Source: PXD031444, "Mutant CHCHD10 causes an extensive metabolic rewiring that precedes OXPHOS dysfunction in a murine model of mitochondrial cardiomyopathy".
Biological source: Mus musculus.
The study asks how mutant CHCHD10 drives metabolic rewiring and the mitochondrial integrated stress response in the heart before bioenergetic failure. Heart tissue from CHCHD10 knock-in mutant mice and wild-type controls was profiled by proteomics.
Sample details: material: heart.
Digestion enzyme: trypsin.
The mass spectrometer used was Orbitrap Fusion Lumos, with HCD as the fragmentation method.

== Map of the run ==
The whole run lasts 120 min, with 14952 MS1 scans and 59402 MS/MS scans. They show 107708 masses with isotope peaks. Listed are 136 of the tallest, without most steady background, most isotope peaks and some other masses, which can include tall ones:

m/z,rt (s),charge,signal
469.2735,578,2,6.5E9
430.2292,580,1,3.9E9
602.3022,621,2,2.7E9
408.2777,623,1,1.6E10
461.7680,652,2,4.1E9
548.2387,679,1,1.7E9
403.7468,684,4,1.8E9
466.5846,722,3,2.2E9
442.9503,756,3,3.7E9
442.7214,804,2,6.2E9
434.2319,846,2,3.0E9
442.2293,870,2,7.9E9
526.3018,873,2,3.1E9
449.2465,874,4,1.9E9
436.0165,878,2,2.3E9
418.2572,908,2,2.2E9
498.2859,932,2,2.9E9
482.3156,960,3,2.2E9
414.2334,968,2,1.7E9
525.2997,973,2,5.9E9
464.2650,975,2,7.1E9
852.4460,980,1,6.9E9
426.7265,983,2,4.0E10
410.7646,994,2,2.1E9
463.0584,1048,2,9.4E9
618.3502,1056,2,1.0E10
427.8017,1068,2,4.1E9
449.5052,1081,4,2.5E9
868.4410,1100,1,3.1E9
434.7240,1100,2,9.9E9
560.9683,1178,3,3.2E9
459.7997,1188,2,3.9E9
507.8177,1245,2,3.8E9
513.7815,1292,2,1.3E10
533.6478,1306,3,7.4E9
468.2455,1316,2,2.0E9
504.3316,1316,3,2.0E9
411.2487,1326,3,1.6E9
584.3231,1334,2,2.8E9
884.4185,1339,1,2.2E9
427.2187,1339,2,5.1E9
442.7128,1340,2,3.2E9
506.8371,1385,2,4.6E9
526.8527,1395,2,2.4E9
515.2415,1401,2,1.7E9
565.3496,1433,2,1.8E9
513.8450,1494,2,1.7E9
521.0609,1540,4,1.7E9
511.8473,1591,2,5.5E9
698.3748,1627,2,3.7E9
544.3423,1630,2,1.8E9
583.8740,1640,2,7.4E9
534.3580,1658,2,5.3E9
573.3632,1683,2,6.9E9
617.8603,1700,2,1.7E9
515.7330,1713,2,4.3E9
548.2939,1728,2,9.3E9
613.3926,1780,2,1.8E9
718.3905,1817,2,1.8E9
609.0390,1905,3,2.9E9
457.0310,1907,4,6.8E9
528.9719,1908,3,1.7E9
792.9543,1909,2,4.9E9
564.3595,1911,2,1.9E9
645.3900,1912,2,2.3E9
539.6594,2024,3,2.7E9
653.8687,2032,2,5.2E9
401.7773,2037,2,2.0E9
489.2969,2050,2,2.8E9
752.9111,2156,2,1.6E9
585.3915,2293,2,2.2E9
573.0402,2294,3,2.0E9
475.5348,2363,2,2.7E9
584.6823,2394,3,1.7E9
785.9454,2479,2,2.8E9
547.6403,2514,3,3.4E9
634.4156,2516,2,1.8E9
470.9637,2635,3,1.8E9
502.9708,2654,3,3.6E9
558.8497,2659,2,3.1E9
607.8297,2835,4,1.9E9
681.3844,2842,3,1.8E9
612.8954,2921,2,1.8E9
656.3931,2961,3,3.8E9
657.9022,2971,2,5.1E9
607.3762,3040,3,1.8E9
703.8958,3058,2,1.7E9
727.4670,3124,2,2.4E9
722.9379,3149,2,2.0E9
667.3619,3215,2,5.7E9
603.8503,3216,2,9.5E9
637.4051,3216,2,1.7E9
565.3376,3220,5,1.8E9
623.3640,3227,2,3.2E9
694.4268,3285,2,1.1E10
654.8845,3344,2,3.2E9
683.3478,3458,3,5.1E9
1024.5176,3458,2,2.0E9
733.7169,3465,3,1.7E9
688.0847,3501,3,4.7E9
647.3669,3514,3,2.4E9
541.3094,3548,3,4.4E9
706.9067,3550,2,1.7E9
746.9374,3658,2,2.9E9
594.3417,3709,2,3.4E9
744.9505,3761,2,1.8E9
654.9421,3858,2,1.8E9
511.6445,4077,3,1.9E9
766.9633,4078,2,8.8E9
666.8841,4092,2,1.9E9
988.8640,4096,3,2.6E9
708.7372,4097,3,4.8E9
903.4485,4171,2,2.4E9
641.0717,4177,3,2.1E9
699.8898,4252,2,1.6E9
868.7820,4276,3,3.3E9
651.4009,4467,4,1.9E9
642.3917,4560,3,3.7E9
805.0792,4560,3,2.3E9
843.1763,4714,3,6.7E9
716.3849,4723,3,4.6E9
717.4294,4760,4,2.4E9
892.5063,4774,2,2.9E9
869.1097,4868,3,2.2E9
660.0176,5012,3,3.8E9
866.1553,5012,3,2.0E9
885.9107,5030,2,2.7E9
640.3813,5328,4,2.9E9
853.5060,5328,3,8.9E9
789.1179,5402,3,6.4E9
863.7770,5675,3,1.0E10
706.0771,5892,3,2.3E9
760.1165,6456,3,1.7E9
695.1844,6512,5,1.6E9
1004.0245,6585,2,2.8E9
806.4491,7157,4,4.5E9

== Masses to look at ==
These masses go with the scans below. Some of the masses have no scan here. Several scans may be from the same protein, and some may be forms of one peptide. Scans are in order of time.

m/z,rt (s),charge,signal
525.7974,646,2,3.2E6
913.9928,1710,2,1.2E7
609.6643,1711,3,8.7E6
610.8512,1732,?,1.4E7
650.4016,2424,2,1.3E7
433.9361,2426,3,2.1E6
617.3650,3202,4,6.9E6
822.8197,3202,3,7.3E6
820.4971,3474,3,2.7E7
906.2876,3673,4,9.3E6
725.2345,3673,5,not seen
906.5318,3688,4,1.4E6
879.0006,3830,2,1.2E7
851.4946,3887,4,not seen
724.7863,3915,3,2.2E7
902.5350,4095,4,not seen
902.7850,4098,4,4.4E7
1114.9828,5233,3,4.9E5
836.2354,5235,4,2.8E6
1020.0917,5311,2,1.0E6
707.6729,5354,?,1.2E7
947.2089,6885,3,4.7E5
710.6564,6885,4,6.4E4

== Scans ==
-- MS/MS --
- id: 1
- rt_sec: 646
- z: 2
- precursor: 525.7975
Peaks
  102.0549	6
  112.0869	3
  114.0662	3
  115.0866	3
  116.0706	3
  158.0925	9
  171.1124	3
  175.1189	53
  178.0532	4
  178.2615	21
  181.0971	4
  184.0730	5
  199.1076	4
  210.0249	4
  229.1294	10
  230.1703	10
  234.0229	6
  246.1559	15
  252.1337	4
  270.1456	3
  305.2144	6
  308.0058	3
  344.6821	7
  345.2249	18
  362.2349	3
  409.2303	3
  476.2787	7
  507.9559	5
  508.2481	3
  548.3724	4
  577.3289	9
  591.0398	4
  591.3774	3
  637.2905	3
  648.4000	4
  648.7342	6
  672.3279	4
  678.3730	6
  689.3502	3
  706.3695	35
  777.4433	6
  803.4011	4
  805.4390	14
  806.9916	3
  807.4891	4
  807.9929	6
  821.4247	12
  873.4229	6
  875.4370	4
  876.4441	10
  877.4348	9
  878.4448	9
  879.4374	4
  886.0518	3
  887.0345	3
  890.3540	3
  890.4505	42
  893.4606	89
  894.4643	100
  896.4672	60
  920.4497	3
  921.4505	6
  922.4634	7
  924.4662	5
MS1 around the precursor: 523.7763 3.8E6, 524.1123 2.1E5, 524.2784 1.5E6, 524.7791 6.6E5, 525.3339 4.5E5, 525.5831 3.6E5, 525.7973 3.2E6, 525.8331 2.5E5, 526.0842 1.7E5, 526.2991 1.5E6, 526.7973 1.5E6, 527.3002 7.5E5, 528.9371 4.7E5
ID: [TMTpro]-GNTEVAR - confident, 99%
Protein: Charged multivesicular body protein 1B2 (Chmp1b2, Q9CQD4)
Matched peaks:
ion	m/z
immonium E	102.0549
immonium R-NH3	112.0869
y1-NH3	158.0925
y1	175.1189
y2-NH3	229.1294
y2	246.1559
tag ion	305.2144
y3	345.2249
b1	362.2349
b2	476.2787
b3	577.3289
y6-NH3	672.3279
a4	678.3730
b4	706.3695
a5	777.4433
b5	805.4390

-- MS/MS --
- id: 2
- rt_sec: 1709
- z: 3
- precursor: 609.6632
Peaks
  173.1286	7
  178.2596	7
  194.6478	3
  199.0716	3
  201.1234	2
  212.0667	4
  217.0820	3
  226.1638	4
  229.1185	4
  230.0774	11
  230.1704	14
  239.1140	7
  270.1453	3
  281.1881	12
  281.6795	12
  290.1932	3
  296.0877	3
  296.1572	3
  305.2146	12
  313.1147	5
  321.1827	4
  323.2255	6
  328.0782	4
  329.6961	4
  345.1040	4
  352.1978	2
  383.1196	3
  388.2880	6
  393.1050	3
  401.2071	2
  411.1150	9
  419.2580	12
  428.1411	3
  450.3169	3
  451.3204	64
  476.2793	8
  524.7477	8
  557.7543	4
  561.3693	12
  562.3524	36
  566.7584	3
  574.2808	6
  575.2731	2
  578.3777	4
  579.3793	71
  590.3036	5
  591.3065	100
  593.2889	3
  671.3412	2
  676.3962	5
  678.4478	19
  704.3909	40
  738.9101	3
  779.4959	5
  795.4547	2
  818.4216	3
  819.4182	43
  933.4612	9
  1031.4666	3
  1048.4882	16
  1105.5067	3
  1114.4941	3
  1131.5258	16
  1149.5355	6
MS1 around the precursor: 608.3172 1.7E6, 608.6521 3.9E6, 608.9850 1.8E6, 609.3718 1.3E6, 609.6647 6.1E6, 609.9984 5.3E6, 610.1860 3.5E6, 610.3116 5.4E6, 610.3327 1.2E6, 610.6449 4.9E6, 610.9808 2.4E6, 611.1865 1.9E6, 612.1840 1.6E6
ID: [TMTpro]-NGDIDNDTVQK[TMTpro] - confident, 99%
Protein: ATP-dependent 6-phosphofructokinase, platelet type (Pfkp, Q9WUA3)
Matched peaks:
ion	m/z
int TV-CO	173.1286
int DT-H2O	199.0716
int TV	201.1234
int DT	217.0820
y1++	226.1638
int DI	229.1185
int DN	230.0774
y2-NH3++	281.6795
y2++	290.1932
tag ion	305.2146
int DND	345.1040
b1	419.2580
y1	451.3204
b2	476.2793
y2-H2O	561.3693
y2-NH3	562.3524
b3-NH3	574.2808
y2	579.3793
b3	591.3065
a4	676.3962
y3	678.4478
b4	704.3909
y4	779.4959
b5	819.4182
b6	933.4612
b7-NH3	1031.4666
b7	1048.4882
b8-H2O	1131.5258
b8	1149.5355

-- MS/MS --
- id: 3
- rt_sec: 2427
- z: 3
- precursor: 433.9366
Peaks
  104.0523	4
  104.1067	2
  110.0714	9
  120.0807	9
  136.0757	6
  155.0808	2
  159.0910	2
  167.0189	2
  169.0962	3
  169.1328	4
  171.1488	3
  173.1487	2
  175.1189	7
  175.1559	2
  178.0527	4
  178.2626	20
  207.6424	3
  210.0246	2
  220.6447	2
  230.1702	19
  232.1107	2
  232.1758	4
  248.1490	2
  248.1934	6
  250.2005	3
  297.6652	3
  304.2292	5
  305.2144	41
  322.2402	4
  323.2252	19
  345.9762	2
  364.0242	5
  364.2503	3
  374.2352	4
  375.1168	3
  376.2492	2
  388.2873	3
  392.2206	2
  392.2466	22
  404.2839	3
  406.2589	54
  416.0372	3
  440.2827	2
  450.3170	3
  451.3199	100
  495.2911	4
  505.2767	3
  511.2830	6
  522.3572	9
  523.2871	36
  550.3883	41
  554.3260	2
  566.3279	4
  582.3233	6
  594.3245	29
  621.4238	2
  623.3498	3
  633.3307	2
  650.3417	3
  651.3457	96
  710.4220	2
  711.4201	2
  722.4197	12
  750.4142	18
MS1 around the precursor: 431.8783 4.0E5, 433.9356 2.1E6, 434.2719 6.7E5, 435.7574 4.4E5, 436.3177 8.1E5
ID: [TMTpro]-SMAGVVK[TMTpro] - confident, 99%
Protein: Charged multivesicular body protein 1B2 (Chmp1b2, Q9CQD4) (or a close relative)
Matched peaks:
ion	m/z
immonium M	104.0523
tag ion	305.2144
a1	364.2503
b1	392.2466
y1	451.3199
a2	495.2911
b2-H2O	505.2767
b2	523.2871
y2	550.3883
a3	566.3279
b3	594.3245
a4	623.3498
b4-H2O	633.3307
b4	651.3457
a5	722.4197
b5	750.4142

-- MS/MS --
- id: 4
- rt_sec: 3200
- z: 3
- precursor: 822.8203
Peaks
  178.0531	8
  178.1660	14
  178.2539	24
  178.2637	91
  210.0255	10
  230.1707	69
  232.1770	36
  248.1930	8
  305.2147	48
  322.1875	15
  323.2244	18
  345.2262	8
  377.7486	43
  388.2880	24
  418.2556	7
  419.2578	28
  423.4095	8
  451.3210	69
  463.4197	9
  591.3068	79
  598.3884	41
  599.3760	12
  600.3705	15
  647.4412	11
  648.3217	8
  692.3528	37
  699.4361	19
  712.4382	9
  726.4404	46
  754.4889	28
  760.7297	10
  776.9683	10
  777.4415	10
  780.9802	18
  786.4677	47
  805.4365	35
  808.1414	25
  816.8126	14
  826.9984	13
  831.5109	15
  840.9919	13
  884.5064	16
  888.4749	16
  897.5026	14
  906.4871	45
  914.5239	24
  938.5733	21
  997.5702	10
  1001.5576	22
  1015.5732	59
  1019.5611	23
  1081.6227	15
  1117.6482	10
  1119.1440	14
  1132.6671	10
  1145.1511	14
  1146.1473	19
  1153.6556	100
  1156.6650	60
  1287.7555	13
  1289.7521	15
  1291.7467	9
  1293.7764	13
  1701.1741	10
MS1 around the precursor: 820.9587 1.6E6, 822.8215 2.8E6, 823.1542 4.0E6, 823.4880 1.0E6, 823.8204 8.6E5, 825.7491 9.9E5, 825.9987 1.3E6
ID: [TMTpro]-NGDTITIK[TMTpro]TQSTFK[TMTpro] - confident, 99%
Protein: Fatty acid-binding protein, heart (Fabp3, P11404)
Matched peaks:
ion	m/z
tag ion	305.2147
b1	419.2578
y1	451.3210
b3	591.3068
y2	598.3884
int TIK[TMTpro]	647.4412
b4	692.3528
y3	699.4361
b8++	726.4404
b9++	776.9683
a5	777.4415
y8++	780.9802
y4	786.4677
b5	805.4365
parent-H2O+++	816.8126
y9++	831.5109
b10++	840.9919
b11++	884.5064
b6-H2O	888.4749
y5-NH3	897.5026
b6	906.4871
y5	914.5239
y11++	938.5733
y6-H2O	997.5702
b7-H2O	1001.5576
y6	1015.5732
b7	1019.5611

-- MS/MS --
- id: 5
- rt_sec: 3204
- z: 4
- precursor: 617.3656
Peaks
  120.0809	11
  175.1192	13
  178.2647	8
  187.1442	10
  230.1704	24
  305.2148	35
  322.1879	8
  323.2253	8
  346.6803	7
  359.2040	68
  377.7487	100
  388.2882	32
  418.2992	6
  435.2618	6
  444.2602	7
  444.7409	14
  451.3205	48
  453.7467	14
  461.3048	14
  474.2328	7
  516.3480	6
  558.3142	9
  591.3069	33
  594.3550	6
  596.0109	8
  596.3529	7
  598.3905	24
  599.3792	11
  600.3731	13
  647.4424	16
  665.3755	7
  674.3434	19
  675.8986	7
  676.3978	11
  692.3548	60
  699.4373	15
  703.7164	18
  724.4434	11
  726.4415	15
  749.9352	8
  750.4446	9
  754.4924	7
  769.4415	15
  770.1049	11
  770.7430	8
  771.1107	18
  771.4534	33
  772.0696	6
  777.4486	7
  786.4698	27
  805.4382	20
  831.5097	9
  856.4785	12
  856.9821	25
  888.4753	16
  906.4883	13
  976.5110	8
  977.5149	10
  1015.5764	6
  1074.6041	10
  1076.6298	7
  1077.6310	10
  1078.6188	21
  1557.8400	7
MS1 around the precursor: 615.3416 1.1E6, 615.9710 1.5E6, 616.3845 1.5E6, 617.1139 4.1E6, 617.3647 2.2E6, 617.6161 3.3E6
Same neutral mass as scan 4, at another charge and at about the same time. Recurring here: that scan's b6, b8++, y1, y2, y3, y4, y6 and y9++.
ID: [TMTpro]-NGDTITIK[TMTpro]TQSTFK[TMTpro] - confident, 99%
Protein: Fatty acid-binding protein, heart (Fabp3, P11404)
Matched peaks:
ion	m/z
immonium F	120.0809
tag ion	305.2148
y1	451.3205
b3	591.3069
y2	598.3905
int TIK[TMTpro]	647.4424
b4-H2O	674.3434
b4	692.3548
y3	699.4373
y7++	724.4434
b8++	726.4415
y4-NH3	769.4415
a5	777.4486
y4	786.4698
b5	805.4382
y9++	831.5097
b6-H2O	888.4753
b6	906.4883
y6	1015.5764

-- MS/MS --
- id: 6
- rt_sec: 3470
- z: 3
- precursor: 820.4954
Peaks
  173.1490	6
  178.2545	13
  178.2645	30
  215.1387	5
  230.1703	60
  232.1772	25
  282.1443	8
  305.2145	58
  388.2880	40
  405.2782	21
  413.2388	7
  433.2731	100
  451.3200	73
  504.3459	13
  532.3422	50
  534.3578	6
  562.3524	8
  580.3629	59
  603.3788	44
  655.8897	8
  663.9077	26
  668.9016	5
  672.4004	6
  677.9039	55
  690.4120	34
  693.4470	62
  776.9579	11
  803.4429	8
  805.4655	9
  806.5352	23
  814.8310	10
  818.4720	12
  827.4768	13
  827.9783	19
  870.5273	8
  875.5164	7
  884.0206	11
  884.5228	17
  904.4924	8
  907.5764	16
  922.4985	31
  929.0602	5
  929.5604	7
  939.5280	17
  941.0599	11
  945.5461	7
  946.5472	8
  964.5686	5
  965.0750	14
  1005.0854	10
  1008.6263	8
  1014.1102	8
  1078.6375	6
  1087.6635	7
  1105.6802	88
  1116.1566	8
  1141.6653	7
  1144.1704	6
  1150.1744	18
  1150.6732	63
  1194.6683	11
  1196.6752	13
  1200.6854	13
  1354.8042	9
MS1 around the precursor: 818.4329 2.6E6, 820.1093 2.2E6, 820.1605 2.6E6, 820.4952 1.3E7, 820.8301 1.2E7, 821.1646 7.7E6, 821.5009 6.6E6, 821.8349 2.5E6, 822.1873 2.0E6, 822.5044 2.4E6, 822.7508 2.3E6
ID: [TMTpro]-QVASMTK[TMTpro]PTTIIEK[TMTpro] - confident, 99%
Protein: Fatty acid-binding protein, heart (Fabp3, P11404)
Matched peaks:
ion	m/z
int TI	215.1387
tag ion	305.2145
a1	405.2782
int PTTI	413.2388
b1	433.2731
y1	451.3200
a2	504.3459
b2	532.3422
int TK[TMTpro]	534.3578
y2-H2O	562.3524
y2	580.3629
b3	603.3788
b7-H2O++	668.9016
b4-H2O	672.4004
b7++	677.9039
b4	690.4120
y3	693.4470
b9++	776.9579
b5-H2O	803.4429
y4	806.5352
b10-H2O++	818.4720
b10++	827.4768
b10++ 13C	827.9783
b11++	884.0206
b11++ 13C	884.5228
b6-H2O	904.4924
y5	907.5764
b6	922.4985
y11++	929.0602
y11++ 13C	929.5604
y12++	964.5686
b13++	1005.0854
y6	1008.6263
y13++	1014.1102
y7-H2O	1087.6635
y7	1105.6802
b7	1354.8042

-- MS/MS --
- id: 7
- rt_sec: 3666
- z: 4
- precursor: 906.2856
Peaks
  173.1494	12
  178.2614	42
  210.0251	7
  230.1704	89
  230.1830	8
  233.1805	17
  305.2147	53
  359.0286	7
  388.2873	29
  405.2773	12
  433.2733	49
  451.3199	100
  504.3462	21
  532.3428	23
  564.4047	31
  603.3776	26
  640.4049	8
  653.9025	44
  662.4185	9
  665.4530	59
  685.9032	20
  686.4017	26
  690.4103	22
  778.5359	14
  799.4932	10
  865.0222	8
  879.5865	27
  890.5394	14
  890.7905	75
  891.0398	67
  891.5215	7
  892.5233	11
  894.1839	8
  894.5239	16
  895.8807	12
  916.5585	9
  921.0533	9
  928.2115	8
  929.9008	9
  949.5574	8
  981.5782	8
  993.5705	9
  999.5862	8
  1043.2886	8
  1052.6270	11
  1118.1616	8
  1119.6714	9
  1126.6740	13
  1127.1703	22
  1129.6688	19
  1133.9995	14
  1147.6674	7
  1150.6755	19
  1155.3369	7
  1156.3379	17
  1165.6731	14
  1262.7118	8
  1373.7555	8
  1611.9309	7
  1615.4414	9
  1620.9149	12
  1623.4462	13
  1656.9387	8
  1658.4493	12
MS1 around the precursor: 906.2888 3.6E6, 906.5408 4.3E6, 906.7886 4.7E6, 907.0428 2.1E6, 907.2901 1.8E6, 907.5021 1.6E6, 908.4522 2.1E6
Relative to scan 6, this peptide measures about 1162.65 Da heavier. Shared peaks include scan 6's b1, b2, b3, b4 and y1.
ID: [TMTpro]-QVASM[Oxidation]TK[TMTpro]PTTIIEK[TMTpro]NGDTITIK[TMTpro] - confident, 99%
Protein: Fatty acid-binding protein, heart (Fabp3, P11404)
Matched peaks:
ion	m/z
tag ion	305.2147
a1	405.2773
b1	433.2733
y1	451.3199
a2	504.3462
b2	532.3428
y2	564.4047
b3	603.3776
a4	662.4185
y3	665.4530
b7++	685.9032
b7++ 13C	686.4017
b4	690.4103
y4	778.5359
y9++	799.4932
y5	879.5865
y15-NH3++	1118.1616
y15++	1126.6740
y15++ 13C	1127.1703
y8-H2O	1147.6674
y8	1165.6731

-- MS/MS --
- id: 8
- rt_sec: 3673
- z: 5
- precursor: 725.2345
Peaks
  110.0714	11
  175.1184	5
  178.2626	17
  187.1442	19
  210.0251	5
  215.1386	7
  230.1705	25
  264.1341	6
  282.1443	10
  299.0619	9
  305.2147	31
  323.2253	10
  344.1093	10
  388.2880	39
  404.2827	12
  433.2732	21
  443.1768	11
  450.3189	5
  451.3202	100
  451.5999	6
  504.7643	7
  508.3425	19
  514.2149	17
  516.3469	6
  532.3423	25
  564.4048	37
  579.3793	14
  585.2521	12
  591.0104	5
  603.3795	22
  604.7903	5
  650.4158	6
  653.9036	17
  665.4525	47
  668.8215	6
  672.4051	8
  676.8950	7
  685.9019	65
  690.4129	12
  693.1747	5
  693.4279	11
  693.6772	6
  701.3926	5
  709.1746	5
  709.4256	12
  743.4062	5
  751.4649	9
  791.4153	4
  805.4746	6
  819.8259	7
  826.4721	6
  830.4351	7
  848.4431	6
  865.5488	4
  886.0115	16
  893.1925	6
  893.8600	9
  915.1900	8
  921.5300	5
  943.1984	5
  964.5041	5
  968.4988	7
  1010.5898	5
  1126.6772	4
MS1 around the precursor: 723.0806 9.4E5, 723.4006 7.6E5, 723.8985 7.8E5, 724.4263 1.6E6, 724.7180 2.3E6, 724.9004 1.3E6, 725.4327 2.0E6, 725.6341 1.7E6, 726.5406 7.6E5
Same neutral mass as scan 7, in a different charge state and at about the same time. Recurring here: scan 7's b2, b3, b4, b7++, y1, y2, y3 and y15++.
ID: [TMTpro]-QVASM[Oxidation]TK[TMTpro]PTTIIEK[TMTpro]NGDTITIK[TMTpro] - fairly confident, 90%
Protein: Fatty acid-binding protein, heart (Fabp3, P11404)
Matched peaks:
ion	m/z
int TI-CO	187.1442
int TI	215.1386
tag ion	305.2147
b1	433.2732
y1	451.3202
b2	532.3423
y2	564.4048
b3	603.3795
y3	665.4525
b4-H2O	672.4051
b7-H2O++	676.8950
b7++	685.9019
b4	690.4129
b14+++	819.8259
b10-H2O++	826.4721
b17+++	915.1900
y15++	1126.6772

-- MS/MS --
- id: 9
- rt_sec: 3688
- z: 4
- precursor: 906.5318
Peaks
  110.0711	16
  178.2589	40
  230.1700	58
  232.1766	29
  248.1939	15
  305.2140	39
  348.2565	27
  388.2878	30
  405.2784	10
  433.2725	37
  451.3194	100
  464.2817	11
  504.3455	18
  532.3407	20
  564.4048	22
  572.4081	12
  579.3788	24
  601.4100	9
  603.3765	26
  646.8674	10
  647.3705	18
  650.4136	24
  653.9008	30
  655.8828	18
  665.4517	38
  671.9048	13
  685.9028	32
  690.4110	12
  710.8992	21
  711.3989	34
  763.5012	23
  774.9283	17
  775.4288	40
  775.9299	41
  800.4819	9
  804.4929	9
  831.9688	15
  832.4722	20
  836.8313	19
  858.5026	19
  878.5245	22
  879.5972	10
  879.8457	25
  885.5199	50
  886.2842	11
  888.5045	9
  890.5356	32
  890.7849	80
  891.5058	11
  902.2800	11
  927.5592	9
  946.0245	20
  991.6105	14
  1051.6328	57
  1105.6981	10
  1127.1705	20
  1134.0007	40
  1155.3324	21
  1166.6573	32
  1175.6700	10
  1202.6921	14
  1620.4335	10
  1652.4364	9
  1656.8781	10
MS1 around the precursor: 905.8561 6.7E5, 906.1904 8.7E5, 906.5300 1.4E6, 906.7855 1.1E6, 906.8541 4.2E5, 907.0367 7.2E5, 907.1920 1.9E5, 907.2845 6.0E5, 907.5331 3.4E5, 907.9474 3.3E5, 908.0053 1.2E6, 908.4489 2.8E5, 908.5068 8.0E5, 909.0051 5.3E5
Compared with scan 8, this peptide measures about 0.96 Da heavier. Recurring here: scan 8's b1, b2, b3, b4, b7++, y1, y2 and y3. Moved by the same mass, divided by the ion's charge: that scan's y15++ to 1127.1705.
ID: [TMTpro]-QVASM[Oxidation]TK[TMTpro]PTTIIEK[TMTpro]N[Deamidated]GDTITIK[TMTpro] - confident, 98%
Protein: Fatty acid-binding protein, heart (Fabp3, P11404)
Matched peaks:
ion	m/z
tag ion	305.2140
a1	405.2784
b1	433.2725
y1	451.3194
a2	504.3455
b2	532.3407
y2	564.4048
b3	603.3765
y3	665.4517
b7++	685.9028
b4	690.4110
parent-CH4SO++++	890.5356
parent-CH4SO++++ 13C	890.7849
parent-NH3++++	902.2800
y7	1051.6328
y15++	1127.1705
y8	1166.6573

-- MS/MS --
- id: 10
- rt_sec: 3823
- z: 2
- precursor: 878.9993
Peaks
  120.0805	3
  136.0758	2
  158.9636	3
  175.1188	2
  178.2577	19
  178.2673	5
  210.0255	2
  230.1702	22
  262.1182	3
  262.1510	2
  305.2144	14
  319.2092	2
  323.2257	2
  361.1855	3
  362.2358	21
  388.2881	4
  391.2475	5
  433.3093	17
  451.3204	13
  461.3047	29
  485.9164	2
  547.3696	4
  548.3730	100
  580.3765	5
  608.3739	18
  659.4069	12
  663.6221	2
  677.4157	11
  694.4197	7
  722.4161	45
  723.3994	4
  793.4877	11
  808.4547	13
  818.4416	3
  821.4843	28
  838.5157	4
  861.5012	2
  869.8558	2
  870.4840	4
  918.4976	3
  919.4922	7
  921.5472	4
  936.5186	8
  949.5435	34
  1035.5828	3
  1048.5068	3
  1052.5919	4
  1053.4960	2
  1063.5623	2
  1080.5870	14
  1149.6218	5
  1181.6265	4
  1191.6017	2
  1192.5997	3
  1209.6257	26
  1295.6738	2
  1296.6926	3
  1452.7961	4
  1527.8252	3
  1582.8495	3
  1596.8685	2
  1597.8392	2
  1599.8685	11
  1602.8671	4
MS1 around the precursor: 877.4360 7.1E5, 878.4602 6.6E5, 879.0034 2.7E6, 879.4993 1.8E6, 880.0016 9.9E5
ID: [TMTpro]-GVFNVQMEPK[TMTpro] - confident, 99%
Protein: Eukaryotic translation initiation factor 2 subunit 1 (Eif2s1, Q6ZWX6)
Matched peaks:
ion	m/z
immonium F	120.0805
int FN	262.1182
tag ion	305.2144
int VFN	361.1855
b1	362.2358
a2	433.3093
y1	451.3204
b2	461.3047
y2	548.3730
a3	580.3765
b3	608.3739
y3-H2O	659.4069
y3	677.4157
a4	694.4197
b4	722.4161
a5	793.4877
y4	808.4547
b5	821.4843
parent-NH3++	870.4840
y5-H2O	918.4976
y5-NH3	919.4922
a6	921.5472
y5	936.5186
b6	949.5435
y6	1035.5828
a7	1052.5919
b7-NH3	1063.5623
b7	1080.5870
y7	1149.6218
a8	1181.6265
b8-NH3	1192.5997
b8	1209.6257
y8	1296.6926

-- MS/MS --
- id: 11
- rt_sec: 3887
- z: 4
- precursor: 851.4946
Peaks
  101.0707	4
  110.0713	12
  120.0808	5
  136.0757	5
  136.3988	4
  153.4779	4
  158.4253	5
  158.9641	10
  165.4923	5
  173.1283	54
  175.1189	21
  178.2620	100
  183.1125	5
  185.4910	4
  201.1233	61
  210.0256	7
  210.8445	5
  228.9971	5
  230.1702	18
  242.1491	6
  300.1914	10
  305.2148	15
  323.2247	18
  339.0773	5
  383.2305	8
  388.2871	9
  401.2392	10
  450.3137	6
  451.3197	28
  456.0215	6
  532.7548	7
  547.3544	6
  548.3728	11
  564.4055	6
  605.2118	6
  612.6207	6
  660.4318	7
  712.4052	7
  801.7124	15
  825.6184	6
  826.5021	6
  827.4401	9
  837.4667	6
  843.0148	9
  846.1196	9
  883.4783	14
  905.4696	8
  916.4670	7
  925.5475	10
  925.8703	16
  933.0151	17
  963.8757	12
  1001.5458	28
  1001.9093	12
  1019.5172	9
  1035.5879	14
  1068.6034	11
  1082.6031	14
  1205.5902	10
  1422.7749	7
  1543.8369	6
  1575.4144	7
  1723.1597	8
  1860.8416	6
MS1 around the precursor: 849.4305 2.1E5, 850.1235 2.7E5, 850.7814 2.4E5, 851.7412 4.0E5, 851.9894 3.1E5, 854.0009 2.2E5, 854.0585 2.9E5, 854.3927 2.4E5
ID: SLVTLDGGK[TMTpro]LIHVQK[TMTpro]WNGQETTLTR - confident, 99%
Protein: Fatty acid-binding protein, heart (Fabp3, P11404)
Matched peaks:
ion	m/z
immonium Q	101.0707
immonium H	110.0713
a2	173.1283
y1	175.1189
b2-H2O	183.1125
b2	201.1233
b3	300.1914
tag ion	305.2148
b4-H2O	383.2305
b4	401.2392
int GGK[TMTpro]	547.3544
int VQK[TMTpro]	660.4318
y12++	883.4783
y8	905.4696
y13++	933.0151
y20+++	963.8757
y14++	1001.5458
y9	1019.5172
y10	1205.5902

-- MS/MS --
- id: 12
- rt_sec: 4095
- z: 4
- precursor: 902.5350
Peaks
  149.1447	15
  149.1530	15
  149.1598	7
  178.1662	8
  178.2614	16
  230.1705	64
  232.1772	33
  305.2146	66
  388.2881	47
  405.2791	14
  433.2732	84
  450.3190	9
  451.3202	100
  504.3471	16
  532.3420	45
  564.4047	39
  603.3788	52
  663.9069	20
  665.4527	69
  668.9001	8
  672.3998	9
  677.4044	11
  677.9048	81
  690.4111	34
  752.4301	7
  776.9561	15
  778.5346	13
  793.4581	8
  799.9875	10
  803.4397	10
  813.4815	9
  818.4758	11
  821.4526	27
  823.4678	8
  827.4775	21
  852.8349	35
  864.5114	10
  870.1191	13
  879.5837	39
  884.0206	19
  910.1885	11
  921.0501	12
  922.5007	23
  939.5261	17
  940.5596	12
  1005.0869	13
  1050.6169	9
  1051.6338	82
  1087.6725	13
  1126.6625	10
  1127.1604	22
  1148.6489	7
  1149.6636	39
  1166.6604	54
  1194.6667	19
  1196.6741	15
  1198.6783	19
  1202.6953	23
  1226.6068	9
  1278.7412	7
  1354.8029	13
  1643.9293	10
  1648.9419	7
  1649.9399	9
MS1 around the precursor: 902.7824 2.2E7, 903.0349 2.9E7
Against scan 9, the neutral mass is about 15.99 Da lighter. Shared peaks include that scan's b3, b4, y1, y2, y3, y7, y8 and y15++. Shifted by that mass, divided by the ion's charge: scan 9's b7++ to 677.9048.
ID: [TMTpro]-QVASMTK[TMTpro]PTTIIEK[TMTpro]N[Deamidated]GDTITIK[TMTpro] - confident, 99%
Protein: Fatty acid-binding protein, heart (Fabp3, P11404)
Matched peaks:
ion	m/z
tag ion	305.2146
a1	405.2791
b1	433.2732
y1	451.3202
a2	504.3471
b2	532.3420
y2	564.4047
b3	603.3788
y3	665.4527
b7-H2O++	668.9001
b4-H2O	672.3998
b7++	677.9048
b4	690.4111
int SMTK[TMTpro]	752.4301
b9++	776.9561
y4	778.5346
a5	793.4581
y9++	799.9875
b5-H2O	803.4397
b10-H2O++	818.4758
b5	821.4526
b10++	827.4775
b15+++	852.8349
y10++	864.5114
y5	879.5837
b11++	884.0206
b17+++	910.1885
y11++	921.0501
b6	922.5007
b12++	940.5596
b13++	1005.0869
y7	1051.6338
y15++	1127.1604
y8-H2O	1148.6489
y8	1166.6604
b15++	1278.7412
b7	1354.8029

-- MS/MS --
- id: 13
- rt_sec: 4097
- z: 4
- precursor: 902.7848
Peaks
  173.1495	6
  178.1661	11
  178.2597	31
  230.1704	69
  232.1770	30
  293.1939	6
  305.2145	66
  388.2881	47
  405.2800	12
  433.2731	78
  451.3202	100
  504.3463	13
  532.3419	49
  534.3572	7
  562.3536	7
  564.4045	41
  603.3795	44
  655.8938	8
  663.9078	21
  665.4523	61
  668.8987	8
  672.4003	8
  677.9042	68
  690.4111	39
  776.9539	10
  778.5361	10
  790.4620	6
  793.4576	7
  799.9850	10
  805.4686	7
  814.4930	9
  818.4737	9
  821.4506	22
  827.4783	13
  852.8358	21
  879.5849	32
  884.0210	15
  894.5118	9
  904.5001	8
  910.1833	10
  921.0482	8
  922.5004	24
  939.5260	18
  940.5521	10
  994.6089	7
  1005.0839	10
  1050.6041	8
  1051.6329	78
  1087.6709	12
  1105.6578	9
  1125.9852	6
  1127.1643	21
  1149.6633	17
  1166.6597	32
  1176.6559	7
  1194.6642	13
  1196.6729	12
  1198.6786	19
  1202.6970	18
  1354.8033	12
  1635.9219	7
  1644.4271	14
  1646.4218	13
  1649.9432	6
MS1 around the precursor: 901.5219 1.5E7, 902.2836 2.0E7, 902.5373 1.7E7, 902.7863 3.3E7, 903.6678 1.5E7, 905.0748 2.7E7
ID: [TMTpro]-QVASMTK[TMTpro]PTTIIEK[TMTpro]N[Deamidated]GDTITIK[TMTpro] as its M+1 isotope - fairly confident, 90%
Protein: Fatty acid-binding protein, heart (Fabp3, P11404)
Matched peaks:
ion	m/z
tag ion	305.2145
a1	405.2800
b1	433.2731
y1	451.3202
a2	504.3463
b2	532.3419
int TK[TMTpro]	534.3572
int EK[TMTpro]	562.3536
y2	564.4045
b3	603.3795
y3	665.4523
b7-H2O++	668.8987
b4-H2O	672.4003
b7++	677.9042
b4	690.4111
b9++	776.9539
y4	778.5361
int IEK[TMTpro]N[Deamidated]	790.4620
a5	793.4576
y9++	799.9850
b14+++	814.4930
b10-H2O++	818.4737
b5	821.4506
b10++	827.4783
b15+++	852.8358
y5	879.5849
b11++	884.0210
b17+++	910.1833
y11++	921.0482
b6	922.5004
y6	994.6089
b13++	1005.0839
y7	1051.6329
y15++	1127.1643
y8	1166.6597
b7	1354.8033

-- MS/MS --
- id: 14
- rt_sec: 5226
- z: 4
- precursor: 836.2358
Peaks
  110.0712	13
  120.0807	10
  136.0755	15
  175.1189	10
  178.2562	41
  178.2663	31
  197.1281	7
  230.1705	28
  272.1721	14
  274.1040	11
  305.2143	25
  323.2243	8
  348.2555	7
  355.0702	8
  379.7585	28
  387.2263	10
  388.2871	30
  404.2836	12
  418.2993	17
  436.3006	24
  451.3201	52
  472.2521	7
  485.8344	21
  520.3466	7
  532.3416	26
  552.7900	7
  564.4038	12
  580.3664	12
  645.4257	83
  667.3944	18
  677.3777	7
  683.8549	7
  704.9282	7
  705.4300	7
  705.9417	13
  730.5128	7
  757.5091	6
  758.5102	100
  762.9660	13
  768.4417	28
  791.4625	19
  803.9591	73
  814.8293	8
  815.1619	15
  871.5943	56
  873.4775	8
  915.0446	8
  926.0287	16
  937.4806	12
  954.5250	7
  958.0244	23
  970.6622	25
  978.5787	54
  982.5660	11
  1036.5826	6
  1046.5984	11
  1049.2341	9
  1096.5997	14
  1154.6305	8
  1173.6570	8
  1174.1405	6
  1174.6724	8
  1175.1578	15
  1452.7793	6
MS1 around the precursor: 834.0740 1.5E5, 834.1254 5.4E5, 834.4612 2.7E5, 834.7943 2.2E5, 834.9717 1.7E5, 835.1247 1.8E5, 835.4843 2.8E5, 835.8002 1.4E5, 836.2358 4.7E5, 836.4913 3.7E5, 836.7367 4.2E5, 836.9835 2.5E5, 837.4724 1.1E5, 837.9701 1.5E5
ID: [TMTpro]-LNIIIVSEGAIDM[Oxidation]QNK[TMTpro]PITSEK[TMTpro] - confident, 99%
Protein: ATP-dependent 6-phosphofructokinase, platelet type (Pfkp, Q9WUA3)
Matched peaks:
ion	m/z
int SEG	274.1040
tag ion	305.2143
b1	418.2993
y1	451.3201
b2	532.3416
y2	580.3664
b3	645.4257
y3	667.3944
y7++	705.9417
a4	730.5128
b4	758.5102
y8++	762.9660
y4	768.4417
b5	871.5943
y11-CH4SO++	926.0287
y11++	958.0244
b6	970.6622
y6	978.5787

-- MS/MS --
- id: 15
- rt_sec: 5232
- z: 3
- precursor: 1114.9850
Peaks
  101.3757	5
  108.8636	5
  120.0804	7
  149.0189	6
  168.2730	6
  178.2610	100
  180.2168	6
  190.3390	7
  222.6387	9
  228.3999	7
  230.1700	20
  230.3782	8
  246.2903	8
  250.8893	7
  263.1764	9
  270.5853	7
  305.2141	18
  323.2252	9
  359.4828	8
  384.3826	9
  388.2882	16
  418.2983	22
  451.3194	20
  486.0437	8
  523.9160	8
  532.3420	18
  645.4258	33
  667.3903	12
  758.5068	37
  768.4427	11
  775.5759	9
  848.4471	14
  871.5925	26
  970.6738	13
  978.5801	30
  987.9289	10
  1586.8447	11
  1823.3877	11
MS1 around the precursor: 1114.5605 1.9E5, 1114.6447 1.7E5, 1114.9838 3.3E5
ID: [TMTpro]-LNIIIVSEGAIDM[Oxidation]QNK[TMTpro]PITSEK[TMTpro] as its M+1 isotope - fairly confident, 85%; none of these - doubtful, 15%
Protein: ATP-dependent 6-phosphofructokinase, platelet type (Pfkp, Q9WUA3)
Matched peaks:
ion	m/z
tag ion	305.2141
b1	418.2983
y1	451.3194
b2	532.3420
b3	645.4258
y3	667.3903
b4	758.5068
y4	768.4427
b5	871.5925
y6	978.5801

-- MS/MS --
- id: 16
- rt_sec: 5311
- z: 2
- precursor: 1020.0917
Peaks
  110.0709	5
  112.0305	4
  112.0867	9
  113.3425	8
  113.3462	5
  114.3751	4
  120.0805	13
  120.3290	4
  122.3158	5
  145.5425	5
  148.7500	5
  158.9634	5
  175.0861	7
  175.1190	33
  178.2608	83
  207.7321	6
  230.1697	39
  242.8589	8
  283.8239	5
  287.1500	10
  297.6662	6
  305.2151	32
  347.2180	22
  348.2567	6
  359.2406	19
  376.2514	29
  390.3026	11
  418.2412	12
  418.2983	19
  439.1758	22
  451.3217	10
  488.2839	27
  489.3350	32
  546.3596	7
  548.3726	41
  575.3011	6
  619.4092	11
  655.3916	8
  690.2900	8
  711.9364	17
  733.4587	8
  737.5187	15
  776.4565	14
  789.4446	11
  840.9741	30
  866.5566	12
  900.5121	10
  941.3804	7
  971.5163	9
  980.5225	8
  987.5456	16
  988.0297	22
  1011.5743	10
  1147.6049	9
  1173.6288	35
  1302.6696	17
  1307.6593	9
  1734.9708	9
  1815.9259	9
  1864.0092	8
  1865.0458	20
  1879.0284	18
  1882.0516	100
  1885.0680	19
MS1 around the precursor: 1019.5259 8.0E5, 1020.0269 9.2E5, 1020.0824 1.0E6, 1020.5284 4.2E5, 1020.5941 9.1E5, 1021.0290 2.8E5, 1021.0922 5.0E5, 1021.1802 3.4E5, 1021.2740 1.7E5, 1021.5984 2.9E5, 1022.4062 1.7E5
ID: [TMTpro]-K[TMTpro]EWSGLLEELAR - confident, 99%
Protein: ATP-dependent 6-phosphofructokinase, platelet type (Pfkp, Q9WUA3)
Matched peaks:
ion	m/z
immonium R-NH3	112.0867
y1	175.1190
tag ion	305.2151
y3	359.2406
y4	488.2839
b6++	655.3916
b7++	711.9364
b1	737.5187
b8++	776.4565
b9++	840.9741
b2	866.5566
y8	900.5121
y9	987.5456
parent-NH3++	1011.5743
y10	1173.6288
y11	1302.6696
b11	1865.0458

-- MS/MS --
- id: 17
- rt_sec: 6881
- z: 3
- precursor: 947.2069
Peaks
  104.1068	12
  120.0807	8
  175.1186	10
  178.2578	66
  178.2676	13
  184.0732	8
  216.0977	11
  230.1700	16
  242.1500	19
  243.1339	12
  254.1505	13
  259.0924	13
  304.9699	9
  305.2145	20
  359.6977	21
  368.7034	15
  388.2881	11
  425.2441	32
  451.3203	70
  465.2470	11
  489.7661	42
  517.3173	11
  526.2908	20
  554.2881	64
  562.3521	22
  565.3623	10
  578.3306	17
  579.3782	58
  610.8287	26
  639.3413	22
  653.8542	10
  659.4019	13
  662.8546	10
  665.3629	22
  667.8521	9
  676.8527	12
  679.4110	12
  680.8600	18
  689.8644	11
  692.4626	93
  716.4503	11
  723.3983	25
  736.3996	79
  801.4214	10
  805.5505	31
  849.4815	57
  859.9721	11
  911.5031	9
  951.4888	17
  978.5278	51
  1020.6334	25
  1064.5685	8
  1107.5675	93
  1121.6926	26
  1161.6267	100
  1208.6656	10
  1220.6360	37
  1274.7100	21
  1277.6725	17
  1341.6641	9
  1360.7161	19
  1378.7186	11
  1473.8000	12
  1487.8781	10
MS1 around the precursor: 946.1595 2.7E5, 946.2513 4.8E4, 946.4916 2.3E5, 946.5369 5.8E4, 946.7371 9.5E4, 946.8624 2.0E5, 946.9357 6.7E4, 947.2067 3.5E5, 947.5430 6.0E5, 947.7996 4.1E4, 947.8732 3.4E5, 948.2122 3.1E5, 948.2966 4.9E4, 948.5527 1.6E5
ID: [TMTpro]-C[Carbamidomethyl]LSALEELGTLQVTSQILQK[TMTpro] - confident, 99%
Protein: Hepatoma-derived growth factor-related protein 2 (Hdgfl2, Q3UMU9)
Matched peaks:
ion	m/z
int SQ	216.0977
int LQ	242.1500
int LE	243.1339
int EE	259.0924
tag ion	305.2145
y1	451.3203
b1	465.2470
y2-NH3	562.3521
b2	578.3306
y2	579.3782
b3	665.3629
y3	692.4626
b4	736.3996
y4	805.5505
b5	849.4815
b6	978.5278
y6	1020.6334
b7	1107.5675
y7	1121.6926
b8	1220.6360
b9	1277.6725
b10-H2O	1360.7161
b10	1378.7186
b11-H2O	1473.8000

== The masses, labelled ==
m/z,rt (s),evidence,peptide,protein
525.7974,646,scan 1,[TMTpro]-GNTEVAR,Chmp1b2
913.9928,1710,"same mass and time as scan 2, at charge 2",[TMTpro]-NGDIDNDTVQK[TMTpro],Pfkp
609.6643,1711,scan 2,[TMTpro]-NGDIDNDTVQK[TMTpro],Pfkp
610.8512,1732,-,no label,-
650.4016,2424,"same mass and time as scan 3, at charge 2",[TMTpro]-SMAGVVK[TMTpro],Chmp1b2 (or a close relative)
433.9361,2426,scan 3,[TMTpro]-SMAGVVK[TMTpro],Chmp1b2 (or a close relative)
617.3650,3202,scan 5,[TMTpro]-NGDTITIK[TMTpro]TQSTFK[TMTpro],Fabp3
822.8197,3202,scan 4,[TMTpro]-NGDTITIK[TMTpro]TQSTFK[TMTpro],Fabp3
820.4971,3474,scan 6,[TMTpro]-QVASMTK[TMTpro]PTTIIEK[TMTpro],Fabp3
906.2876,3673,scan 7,[TMTpro]-QVASM[Oxidation]TK[TMTpro]PTTIIEK[TMTpro]NGDTITIK[TMTpro],Fabp3
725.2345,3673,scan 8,[TMTpro]-QVASM[Oxidation]TK[TMTpro]PTTIIEK[TMTpro]NGDTITIK[TMTpro],Fabp3
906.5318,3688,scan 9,[TMTpro]-QVASM[Oxidation]TK[TMTpro]PTTIIEK[TMTpro]N[Deamidated]GDTITIK[TMTpro],Fabp3
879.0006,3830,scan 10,[TMTpro]-GVFNVQMEPK[TMTpro],Eif2s1
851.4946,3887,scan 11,SLVTLDGGK[TMTpro]LIHVQK[TMTpro]WNGQETTLTR,Fabp3
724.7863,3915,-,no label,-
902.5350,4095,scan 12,[TMTpro]-QVASMTK[TMTpro]PTTIIEK[TMTpro]N[Deamidated]GDTITIK[TMTpro],Fabp3
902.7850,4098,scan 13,[TMTpro]-QVASMTK[TMTpro]PTTIIEK[TMTpro]N[Deamidated]GDTITIK[TMTpro] as its M+1 isotope,Fabp3
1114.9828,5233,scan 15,[TMTpro]-LNIIIVSEGAIDM[Oxidation]QNK[TMTpro]PITSEK[TMTpro] as its M+1 isotope,Pfkp
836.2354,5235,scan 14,[TMTpro]-LNIIIVSEGAIDM[Oxidation]QNK[TMTpro]PITSEK[TMTpro],Pfkp
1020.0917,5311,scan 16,[TMTpro]-K[TMTpro]EWSGLLEELAR,Pfkp
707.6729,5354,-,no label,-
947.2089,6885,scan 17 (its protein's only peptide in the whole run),[TMTpro]-C[Carbamidomethyl]LSALEELGTLQVTSQILQK[TMTpro],Hdgfl2 (rests on one peptide)
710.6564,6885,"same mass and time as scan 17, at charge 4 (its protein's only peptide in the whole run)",[TMTpro]-C[Carbamidomethyl]LSALEELGTLQVTSQILQK[TMTpro],Hdgfl2 (rests on one peptide)

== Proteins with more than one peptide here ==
- Scans 1 and 3: 2 peptides of Charged multivesicular body protein 1B2 (Chmp1b2, Q9CQD4). These scans cover residues 43-49 and 91-97 of its 199 residues. 1 of the peptides could also come from a close relative.
- Scans 2, 14, 15 and 16: 3 peptides of ATP-dependent 6-phosphofructokinase, platelet type (Pfkp, Q9WUA3). These scans cover residues 138-160 and 265-286 of its 784 residues.
- Scans 4, 5, 6, 7, 8, 9, 11, 12 and 13: 4 peptides of Fatty acid-binding protein, heart (Fabp3, P11404). These scans cover residues 32-59 and 83-107 of its 133 residues.